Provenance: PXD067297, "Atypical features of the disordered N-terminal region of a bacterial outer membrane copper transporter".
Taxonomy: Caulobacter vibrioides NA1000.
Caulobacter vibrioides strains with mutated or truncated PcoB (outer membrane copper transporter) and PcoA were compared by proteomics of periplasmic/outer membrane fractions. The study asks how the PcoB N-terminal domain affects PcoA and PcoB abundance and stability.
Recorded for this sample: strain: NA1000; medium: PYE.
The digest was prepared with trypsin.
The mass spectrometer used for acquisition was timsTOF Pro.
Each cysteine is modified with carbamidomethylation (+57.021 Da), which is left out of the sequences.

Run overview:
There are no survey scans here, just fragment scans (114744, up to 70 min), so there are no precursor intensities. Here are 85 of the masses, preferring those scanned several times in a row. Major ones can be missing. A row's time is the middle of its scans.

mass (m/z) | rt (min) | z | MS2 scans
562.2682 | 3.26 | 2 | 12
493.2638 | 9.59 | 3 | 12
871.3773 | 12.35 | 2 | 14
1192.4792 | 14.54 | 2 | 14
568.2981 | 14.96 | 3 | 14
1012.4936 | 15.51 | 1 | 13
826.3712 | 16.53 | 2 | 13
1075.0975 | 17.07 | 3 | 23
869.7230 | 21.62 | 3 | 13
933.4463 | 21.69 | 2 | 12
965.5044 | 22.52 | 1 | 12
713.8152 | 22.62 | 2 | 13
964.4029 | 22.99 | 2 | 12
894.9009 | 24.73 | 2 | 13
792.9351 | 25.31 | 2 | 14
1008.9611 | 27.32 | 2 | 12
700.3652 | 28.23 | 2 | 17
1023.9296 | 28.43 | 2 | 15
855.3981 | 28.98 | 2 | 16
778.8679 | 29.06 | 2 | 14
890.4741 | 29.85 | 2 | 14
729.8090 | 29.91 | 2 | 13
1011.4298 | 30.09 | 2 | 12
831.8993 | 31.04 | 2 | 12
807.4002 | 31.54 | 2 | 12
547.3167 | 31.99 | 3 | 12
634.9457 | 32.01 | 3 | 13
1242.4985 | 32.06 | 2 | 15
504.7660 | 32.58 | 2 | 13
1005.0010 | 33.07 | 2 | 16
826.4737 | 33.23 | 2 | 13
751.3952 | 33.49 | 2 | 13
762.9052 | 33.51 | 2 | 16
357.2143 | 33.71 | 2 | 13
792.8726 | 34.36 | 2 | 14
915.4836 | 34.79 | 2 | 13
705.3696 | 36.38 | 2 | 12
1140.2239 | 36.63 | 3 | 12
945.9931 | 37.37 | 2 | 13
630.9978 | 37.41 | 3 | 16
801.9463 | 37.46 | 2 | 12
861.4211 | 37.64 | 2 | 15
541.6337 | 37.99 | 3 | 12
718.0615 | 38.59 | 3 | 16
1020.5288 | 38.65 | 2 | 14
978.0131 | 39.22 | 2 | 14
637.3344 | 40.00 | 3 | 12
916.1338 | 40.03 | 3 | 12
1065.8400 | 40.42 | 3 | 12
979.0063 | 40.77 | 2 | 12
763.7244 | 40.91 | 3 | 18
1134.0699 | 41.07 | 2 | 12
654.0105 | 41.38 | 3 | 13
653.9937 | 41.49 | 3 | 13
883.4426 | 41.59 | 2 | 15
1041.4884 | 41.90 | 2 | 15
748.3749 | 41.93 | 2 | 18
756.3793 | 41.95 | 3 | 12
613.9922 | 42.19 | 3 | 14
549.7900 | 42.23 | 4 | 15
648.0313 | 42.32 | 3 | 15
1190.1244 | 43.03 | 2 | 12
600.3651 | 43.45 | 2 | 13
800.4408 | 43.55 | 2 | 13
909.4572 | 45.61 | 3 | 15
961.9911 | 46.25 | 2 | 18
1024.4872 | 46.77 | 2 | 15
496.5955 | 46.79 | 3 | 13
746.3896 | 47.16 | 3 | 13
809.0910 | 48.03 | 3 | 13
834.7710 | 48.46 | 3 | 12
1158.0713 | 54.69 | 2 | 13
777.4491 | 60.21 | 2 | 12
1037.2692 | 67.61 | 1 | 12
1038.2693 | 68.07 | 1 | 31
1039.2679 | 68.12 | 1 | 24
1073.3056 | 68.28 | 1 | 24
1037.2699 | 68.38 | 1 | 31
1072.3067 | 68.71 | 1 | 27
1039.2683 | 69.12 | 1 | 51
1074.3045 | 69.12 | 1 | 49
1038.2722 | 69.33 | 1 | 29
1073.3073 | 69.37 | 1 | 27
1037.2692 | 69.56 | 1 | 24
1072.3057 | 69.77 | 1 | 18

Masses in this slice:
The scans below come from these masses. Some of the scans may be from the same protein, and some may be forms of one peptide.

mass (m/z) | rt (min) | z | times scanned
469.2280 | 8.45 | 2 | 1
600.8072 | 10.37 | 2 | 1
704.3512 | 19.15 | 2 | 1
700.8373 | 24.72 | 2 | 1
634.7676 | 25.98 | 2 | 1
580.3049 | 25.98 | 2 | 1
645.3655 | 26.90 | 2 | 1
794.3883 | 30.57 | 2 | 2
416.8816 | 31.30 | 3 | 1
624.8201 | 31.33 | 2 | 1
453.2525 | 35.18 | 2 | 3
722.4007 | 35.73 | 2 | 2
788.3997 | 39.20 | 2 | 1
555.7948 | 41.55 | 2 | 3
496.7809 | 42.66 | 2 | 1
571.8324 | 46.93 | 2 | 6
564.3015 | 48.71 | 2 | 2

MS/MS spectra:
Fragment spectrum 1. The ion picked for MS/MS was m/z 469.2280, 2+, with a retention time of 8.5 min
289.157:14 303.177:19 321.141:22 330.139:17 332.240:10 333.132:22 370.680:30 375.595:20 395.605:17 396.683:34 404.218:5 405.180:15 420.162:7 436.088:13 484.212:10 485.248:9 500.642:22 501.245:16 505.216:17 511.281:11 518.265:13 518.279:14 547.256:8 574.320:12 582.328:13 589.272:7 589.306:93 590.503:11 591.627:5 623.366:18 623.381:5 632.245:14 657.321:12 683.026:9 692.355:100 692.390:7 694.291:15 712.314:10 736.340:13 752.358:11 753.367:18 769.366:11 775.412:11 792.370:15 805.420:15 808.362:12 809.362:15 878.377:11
Top hit: ANYANTQR (99%)
Peak identities: y(2) +QR (303.18) | y(3) +T (404.22) | y(4) +N (518.27) | y(5) +A (589.31) | y(6) +Y (752.36) | y(4)-NH3 (501.25)

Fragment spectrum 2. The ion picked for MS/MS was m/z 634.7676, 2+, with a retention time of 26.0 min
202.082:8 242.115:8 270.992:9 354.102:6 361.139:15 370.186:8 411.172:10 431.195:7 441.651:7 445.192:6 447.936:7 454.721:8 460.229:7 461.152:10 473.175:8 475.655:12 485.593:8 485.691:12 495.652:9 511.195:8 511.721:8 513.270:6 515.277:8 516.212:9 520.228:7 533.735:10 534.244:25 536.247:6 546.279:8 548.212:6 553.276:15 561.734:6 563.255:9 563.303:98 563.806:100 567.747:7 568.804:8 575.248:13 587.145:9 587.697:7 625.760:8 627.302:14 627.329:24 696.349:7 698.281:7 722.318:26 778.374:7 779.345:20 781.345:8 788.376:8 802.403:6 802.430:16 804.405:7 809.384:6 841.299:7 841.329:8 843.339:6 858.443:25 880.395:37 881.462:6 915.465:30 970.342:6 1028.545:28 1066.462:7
Top hit: SDWTGFDNGNR (90%)
Peak identities: y(4) (460.23) | y(5) +D (575.25) | y(6) +F (722.32) | y(7) +G (779.35) | y(8) +T (880.40) | y(9) +W (1066.46) | y(9)++ (533.74) | p-H2O++ (625.76)

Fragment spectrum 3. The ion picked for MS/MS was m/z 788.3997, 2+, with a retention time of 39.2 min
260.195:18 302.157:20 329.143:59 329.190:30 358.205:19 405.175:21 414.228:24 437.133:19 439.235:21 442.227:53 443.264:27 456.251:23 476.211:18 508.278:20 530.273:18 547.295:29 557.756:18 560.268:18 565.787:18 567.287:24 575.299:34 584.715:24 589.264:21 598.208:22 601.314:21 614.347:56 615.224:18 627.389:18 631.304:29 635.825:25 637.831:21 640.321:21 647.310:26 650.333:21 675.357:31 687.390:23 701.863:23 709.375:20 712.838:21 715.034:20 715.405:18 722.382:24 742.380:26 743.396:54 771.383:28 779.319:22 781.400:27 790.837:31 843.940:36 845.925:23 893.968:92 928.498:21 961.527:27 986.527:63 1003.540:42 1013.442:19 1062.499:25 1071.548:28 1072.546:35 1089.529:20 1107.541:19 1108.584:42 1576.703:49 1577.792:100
Top hit: unassigned

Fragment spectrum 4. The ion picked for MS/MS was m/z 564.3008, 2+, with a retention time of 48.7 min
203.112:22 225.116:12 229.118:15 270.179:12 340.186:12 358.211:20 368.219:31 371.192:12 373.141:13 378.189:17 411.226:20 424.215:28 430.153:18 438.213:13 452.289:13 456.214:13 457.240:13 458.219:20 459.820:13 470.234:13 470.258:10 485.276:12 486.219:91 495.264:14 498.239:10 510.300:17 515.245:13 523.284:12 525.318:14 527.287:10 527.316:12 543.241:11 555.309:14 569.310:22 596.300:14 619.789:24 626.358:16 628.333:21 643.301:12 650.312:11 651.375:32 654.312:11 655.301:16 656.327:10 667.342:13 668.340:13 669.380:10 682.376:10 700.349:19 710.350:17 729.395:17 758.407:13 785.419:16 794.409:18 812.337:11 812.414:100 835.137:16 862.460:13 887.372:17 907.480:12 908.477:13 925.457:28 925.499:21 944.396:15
Top hit: DLAGELGVGLPS (90%)
Peak identities: b(2) +DL (229.12) | b(5) +AGE (486.22) | b(7) +LG (656.33) | b(9) +VG (812.41) | b(10) +L (925.50) | b(9)-H2O (794.41) | b(10)-H2O (907.48) | a(7) (628.33) | internal-LGV (270.18) | internal-LAGE (371.19) | b(10)-H2O iso1 (908.48)

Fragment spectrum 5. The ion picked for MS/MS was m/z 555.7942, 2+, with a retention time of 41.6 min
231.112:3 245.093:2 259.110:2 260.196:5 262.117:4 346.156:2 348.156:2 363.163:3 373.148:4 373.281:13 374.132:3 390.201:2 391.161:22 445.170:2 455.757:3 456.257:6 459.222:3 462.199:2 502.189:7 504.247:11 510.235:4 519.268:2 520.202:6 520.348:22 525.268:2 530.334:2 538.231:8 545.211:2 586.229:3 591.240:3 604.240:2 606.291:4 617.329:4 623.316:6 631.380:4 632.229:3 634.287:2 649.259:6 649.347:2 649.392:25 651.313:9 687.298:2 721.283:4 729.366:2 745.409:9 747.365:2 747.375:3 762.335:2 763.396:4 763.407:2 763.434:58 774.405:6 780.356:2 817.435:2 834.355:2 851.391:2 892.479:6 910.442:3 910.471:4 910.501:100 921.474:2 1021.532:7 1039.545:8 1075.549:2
Top hit: AEFNEFLLK (99%)
Peak identities: y(2) +LK (260.20) | y(3) +L (373.28) | y(4) +F (520.35) | y(5) +E (649.39) | y(6) +N (763.43) | y(7) +F (910.50) | y(7)++ (455.76) | y(8) +E (1039.55) | b(3) +AEF (348.16) | b(4) +N (462.20) | b(5) +E (591.24) | b(7) +FL (851.39) | y(5)-H2O (631.38) | y(8)-H2O (1021.53) | b(4)-NH3 (445.17) | b(6)-NH3 (721.28) | internal-FN (262.12) | internal-EFN-H2O (373.15) | internal-EFL (390.20) | internal-EFN (391.16) | internal-NEFL (504.25) | internal-EFNE (520.20) | internal-FNEF (538.23)

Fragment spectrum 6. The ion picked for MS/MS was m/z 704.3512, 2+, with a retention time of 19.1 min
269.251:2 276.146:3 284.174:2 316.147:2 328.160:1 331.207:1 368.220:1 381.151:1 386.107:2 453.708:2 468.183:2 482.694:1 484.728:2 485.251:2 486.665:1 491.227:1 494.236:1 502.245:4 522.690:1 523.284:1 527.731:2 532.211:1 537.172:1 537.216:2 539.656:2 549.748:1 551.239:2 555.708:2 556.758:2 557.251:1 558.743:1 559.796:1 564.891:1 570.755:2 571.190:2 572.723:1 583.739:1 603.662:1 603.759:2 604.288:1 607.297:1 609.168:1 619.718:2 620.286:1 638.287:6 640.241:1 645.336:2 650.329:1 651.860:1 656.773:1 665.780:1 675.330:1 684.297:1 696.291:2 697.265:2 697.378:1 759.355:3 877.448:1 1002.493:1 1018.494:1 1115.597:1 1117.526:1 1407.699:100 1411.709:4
Top hit: NRVDVNTYDVGR (60%)
Peak identities: y(3) +VGR (331.21) | b(4) (485.25) | p (1407.70)

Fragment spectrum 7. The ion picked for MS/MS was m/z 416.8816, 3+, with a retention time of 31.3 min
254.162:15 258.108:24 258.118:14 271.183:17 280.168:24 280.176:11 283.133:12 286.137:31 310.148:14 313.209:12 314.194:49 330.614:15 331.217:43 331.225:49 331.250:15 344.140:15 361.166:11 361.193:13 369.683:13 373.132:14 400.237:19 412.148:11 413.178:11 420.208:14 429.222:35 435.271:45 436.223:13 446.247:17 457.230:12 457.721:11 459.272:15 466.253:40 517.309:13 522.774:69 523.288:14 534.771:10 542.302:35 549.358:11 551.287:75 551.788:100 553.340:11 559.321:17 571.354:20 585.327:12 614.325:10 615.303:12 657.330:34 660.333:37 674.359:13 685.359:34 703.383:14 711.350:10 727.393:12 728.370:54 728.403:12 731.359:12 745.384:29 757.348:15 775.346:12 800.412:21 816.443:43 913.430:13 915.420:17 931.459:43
Top hit: FGLDAADLDRR (99%)
Peak identities: y(2) +RR (331.22) | y(3) +D (446.25) | y(4) +L (559.32) | y(4)++ (280.17) | y(5) +D (674.36) | y(6) +A (745.38) | y(7) +A (816.44) | y(8) +D (931.46) | y(9)++ +L (522.77) | y(10)++ +G (551.29) | y(2)-H2O (313.21) | y(2)-NH3 (314.19) | y(3)-NH3 (429.22) | y(4)-NH3 (542.30) | y(5)-NH3 (657.33) | y(6)-H2O (727.39) | y(6)-NH3 (728.37) | y(8)-H2O (913.43) | y(8)-H2O++ (457.23) | y(8)-NH3++ (457.72) | internal-DAA (258.11) | internal-GLD (286.14) | internal-DAAD (373.13) | y(10)++ iso1 (551.79)

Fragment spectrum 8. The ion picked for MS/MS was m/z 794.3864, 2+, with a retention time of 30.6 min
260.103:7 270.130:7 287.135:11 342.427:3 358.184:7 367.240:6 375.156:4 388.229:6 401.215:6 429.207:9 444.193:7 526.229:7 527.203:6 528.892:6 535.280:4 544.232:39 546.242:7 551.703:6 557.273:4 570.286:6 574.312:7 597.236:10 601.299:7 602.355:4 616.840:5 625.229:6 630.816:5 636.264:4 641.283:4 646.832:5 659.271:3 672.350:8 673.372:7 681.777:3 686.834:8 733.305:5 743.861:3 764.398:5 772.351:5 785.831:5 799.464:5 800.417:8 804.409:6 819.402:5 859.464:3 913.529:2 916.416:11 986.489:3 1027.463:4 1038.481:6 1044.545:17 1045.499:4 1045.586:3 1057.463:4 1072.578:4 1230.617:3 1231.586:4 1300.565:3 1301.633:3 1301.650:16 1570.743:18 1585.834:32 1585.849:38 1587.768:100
Top hit: TNAAADPFGAHFVNR (99%)
Peak identities: y(3) +VNR (388.23) | y(5) +HF (672.35) | y(7) +GA (800.42) | y(9) +PF (1044.55) | y(11) +AD (1230.62) | y(12) +A (1301.63) | y(13)++ +A (686.83) | y(14)++ +N (743.86) | b(3) +TNA (287.14) | b(5) +AA (429.21) | b(6) +D (544.23) | b(7) +P (641.28) | b(10) +FGA (916.42) | b(6)-H2O (526.23) | b(6)-NH3 (527.20) | a(5) (401.22) | p (1587.77)

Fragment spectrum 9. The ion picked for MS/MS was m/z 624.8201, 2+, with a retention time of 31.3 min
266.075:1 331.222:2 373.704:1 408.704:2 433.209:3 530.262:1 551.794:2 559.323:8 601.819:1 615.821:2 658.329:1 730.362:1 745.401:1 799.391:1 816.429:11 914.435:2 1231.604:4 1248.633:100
The same neutral mass as scan 7, at another charge and at about the same time. The peaks in common include that scan's y(2), y(4), y(6) and y(7).
Top hit: FGLDAADLDRR (90%)
Peak identities: y(2) +RR (331.22) | y(4) +LD (559.32) | y(6) +AD (745.40) | y(7) +A (816.43) | b(4) (433.21) | y(7)-NH3 (799.39) | y(8)-NH3 (914.44) | p-H2O++ (615.82) | p (1248.63)

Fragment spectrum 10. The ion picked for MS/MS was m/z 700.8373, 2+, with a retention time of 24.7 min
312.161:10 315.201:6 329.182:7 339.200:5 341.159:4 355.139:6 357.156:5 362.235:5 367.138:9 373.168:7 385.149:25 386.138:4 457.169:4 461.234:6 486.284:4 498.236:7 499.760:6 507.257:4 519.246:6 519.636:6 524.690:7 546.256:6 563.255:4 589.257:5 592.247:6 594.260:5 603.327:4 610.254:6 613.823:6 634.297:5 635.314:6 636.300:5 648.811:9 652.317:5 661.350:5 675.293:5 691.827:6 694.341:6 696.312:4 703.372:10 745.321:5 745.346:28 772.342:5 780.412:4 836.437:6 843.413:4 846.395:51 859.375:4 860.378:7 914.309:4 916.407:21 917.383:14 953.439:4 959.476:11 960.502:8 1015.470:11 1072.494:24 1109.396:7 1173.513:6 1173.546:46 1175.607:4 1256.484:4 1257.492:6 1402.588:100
Top hit: NLTGVGYEEYQK (99%)
Peak identities: y(5) (696.31) | y(6) +Y (859.38) | y(7) +G (916.41) | y(8) +V (1015.47) | y(9) +G (1072.49) | y(10) +T (1173.55) | b(3) +NLT (329.18) | y(11)-NH3++ (635.31) | b(3)-NH3 (312.16) | p-H2O++ (691.83)

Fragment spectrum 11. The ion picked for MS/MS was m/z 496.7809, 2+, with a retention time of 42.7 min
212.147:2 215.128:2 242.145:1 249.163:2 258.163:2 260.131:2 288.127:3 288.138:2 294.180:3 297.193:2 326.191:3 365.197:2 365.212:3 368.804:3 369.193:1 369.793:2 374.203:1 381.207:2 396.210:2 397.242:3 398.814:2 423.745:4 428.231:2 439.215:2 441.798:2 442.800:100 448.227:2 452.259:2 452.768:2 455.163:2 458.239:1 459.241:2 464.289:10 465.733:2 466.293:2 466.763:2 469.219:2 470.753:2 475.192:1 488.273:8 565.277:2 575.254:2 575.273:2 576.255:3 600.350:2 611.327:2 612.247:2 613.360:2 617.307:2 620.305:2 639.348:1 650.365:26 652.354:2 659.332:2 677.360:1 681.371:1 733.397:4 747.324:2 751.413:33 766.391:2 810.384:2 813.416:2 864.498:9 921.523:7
Top hit: AGLTWVAFK (99%)
Peak identities: y(2) +FK (294.18) | y(3) +A (365.21) | y(4) +V (464.29) | y(5) +W (650.37) | y(6) +T (751.41) | y(7) +L (864.50) | y(8) +G (921.52) | y(6)-H2O (733.40) | y(7)-H2O++ (423.75) | y(8)-H2O++ (452.26) | b(7)-H2O (681.37) | p-NH3++ (488.27) | internal-GLTW (458.24)

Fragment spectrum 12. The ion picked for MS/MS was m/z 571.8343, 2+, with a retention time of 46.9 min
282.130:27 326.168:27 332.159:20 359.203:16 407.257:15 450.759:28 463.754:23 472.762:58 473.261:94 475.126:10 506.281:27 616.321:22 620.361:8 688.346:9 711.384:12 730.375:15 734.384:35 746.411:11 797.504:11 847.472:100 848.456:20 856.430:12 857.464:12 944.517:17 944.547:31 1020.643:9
Top hit: VVPLDLFPSR (99%)
Peak identities: y(3) +PSR (359.20) | y(4) +F (506.28) | y(6) +DL (734.38) | y(7) +L (847.47) | y(8) +P (944.52) | y(8)++ (472.76) | y(8)-H2O++ (463.75) | internal-FPS (332.16)

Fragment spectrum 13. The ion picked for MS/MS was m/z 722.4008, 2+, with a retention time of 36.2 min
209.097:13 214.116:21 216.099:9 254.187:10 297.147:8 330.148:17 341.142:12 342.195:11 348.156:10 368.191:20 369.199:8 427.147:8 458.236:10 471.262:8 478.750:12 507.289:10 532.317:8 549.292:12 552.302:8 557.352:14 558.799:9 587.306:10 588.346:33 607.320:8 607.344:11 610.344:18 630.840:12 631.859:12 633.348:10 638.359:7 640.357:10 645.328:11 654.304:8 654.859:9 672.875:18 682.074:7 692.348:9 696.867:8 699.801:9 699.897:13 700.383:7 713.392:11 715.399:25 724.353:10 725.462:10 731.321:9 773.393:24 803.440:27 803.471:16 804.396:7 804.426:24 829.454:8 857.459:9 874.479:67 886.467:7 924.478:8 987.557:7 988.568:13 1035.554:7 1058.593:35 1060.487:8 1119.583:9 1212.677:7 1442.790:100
Top hit: VNTAAIASQLVNSR (99%)
Peak identities: y(5) (588.35) | y(7) +SQ (803.44) | y(8) +A (874.48) | y(9) +I (987.56) | y(10) +A (1058.59) | y(13)++ +NTA (672.88) | b(2) +VN (214.12) | y(4)-NH3 (458.24) | y(8)-NH3 (857.46) | y(12)-H2O (1212.68) | y(12)-NH3++ (607.32) | b(4)-H2O (368.19) | p-H2O++ (713.39)

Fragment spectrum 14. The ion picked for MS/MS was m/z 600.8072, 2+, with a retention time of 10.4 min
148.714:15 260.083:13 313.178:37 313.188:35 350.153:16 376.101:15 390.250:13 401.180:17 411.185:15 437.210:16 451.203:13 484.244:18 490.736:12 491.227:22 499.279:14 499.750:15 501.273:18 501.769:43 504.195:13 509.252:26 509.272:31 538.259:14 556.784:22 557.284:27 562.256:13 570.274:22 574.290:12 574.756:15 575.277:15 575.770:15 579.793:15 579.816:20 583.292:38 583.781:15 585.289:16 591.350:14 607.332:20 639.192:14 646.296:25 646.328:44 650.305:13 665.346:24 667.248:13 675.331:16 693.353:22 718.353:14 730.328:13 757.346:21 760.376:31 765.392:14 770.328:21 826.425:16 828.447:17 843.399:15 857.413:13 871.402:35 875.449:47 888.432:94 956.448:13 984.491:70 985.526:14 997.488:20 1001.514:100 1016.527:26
Top hit: AQLQNHAAYGK (99%)
Peak identities: y(5) (509.27) | y(6) +H (646.33) | y(7) +N (760.38) | y(8) +Q (888.43) | y(9) +L (1001.51) | b(3) +AQL (313.19) | b(9) (997.49) | y(8)-NH3 (871.40) | y(9)-NH3 (984.49) | y(10)-NH3++ (556.78) | b(5)-NH3 (538.26) | b(6)-NH3 (675.33) | b(9)-NH3++ (490.74) | internal-QNHA (451.20) | y(10)-NH3++ iso1 (557.28)

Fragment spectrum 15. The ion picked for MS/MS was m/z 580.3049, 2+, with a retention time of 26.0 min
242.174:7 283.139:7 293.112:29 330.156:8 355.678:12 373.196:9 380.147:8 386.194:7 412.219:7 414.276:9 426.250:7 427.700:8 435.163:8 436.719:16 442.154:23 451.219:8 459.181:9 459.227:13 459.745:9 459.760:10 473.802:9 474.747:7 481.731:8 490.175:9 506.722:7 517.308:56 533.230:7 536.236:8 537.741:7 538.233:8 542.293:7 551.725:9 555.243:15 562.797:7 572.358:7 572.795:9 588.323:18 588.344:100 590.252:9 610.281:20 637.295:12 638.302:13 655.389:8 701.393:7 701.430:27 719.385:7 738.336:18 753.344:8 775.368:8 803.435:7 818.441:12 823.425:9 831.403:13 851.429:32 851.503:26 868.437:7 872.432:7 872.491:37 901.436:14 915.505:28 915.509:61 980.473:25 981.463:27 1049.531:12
Top hit: TGEGNIAGALTR (90%)
Peak identities: y(5) (517.31) | y(6) +A (588.34) | y(7) +I (701.43) | y(9) +GN (872.49) | b(5) (459.18) | b(5)-NH3 (442.15) | b(6)-NH3 (555.24) | b(9)-H2O (753.34)

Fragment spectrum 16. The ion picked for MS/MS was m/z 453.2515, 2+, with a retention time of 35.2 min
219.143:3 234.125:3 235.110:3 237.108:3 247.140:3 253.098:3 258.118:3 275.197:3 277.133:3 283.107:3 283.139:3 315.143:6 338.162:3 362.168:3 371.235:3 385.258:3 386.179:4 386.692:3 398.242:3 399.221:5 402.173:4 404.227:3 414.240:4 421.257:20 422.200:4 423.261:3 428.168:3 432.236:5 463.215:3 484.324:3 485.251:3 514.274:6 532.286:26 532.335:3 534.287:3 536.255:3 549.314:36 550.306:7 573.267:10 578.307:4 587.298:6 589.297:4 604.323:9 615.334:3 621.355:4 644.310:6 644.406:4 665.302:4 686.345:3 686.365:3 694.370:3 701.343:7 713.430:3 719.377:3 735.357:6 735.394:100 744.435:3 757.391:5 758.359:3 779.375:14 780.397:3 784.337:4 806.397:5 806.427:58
Top hit: VAWQFVR (98%)
Peak identities: y(3) +FVR (421.26) | y(4) +Q (549.31) | y(5) +W (735.39) | y(6) +A (806.43) | b(4) (485.25) | y(3)-NH3 (404.23) | y(4)-NH3 (532.29) | internal-WQ (315.14)

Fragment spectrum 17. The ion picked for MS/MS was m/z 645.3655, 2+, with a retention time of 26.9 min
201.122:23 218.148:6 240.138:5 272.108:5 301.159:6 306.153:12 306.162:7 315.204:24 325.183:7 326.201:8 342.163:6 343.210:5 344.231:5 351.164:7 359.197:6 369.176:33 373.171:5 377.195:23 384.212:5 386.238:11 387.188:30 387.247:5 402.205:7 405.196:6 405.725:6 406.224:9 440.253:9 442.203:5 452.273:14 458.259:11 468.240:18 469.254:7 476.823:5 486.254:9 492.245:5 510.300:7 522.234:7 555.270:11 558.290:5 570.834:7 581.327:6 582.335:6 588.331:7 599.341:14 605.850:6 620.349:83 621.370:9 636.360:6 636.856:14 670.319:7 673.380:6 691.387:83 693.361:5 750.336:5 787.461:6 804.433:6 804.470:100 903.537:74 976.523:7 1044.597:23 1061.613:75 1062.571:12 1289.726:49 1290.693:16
Top hit: DIGTVIAPHAPAK (99%)
Peak identities: y(2) +AK (218.15) | y(3) +P (315.20) | y(4) +A (386.24) | y(6) +PH (620.35) | y(7) +A (691.39) | y(8) +I (804.47) | y(9) +V (903.54) | y(9)++ (452.27) | y(11) +GT (1061.61) | b(4) (387.19) | b(5) +V (486.25) | b(6) +I (599.34) | b(4)-H2O (369.18) | b(5)-H2O (468.24) | b(6)-H2O (581.33) | a(2) (201.12) | a(5) (458.26) | p-H2O++ (636.36) | p-NH3++ (636.86) | p (1289.73) | internal-APH (306.15) | internal-APHA (377.20)

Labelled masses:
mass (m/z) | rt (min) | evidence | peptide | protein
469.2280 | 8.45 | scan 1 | ANYANTQR | TonB-dependent receptor (A0A0H3C649)
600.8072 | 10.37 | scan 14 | AQLQNHAAYGK | TonB-dependent receptor (A0A0H3C649)
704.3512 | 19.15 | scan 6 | NRVDVNTYDVGR (uncertain) | TonB-dependent receptor (A0A0H3C649), if the peptide is right
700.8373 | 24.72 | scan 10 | NLTGVGYEEYQK | TonB-dependent receptor (A0A0H3C649)
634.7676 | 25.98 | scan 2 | SDWTGFDNGNR | TonB-dependent receptor (A0A0H3C649)
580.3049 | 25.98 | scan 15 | TGEGNIAGALTR | TonB-dependent receptor (A0A0H3C649)
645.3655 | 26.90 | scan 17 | DIGTVIAPHAPAK | cmk
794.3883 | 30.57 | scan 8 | TNAAADPFGAHFVNR | TonB-dependent receptor (A0A0H3C649)
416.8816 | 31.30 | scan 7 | FGLDAADLDRR | ATP-dependent protease subunit (A0A0H3C846)
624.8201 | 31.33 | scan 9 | FGLDAADLDRR | ATP-dependent protease subunit (A0A0H3C846)
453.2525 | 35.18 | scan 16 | VAWQFVR | ATP-dependent protease subunit (A0A0H3C846)
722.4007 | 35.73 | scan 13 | VNTAAIASQLVNSR | TonB-dependent receptor (A0A0H3C649)
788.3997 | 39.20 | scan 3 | unassigned | -
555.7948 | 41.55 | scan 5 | AEFNEFLLK | DUF2170 domain-containing protein (A0A0H3C934)
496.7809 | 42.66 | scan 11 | AGLTWVAFK | Uncharacterized protein (A0A0H3CDW3)
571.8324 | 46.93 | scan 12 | VVPLDLFPSR | TonB-dependent receptor (A0A0H3C649)
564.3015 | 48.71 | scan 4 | DLAGELGVGLPS | ATP-dependent protease subunit (A0A0H3C846)

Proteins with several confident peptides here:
- Scans 1, 2, 8, 10, 12, 13, 14 and 15: 8 peptides of TonB-dependent receptor (CCNA_00170, A0A0H3C649). These scans cover residues 90-101, 141-150, 212-222, 243-256, 408-415, 428-442, 542-552 and 852-863 of its 888 residues. Scan 6 may belong here too.
- Scans 4, 7, 9 and 16: 3 peptides of ATP-dependent protease subunit (CCNA_02072, A0A0H3C846). These scans cover residues 236-246 and 261-279 of its 279 residues.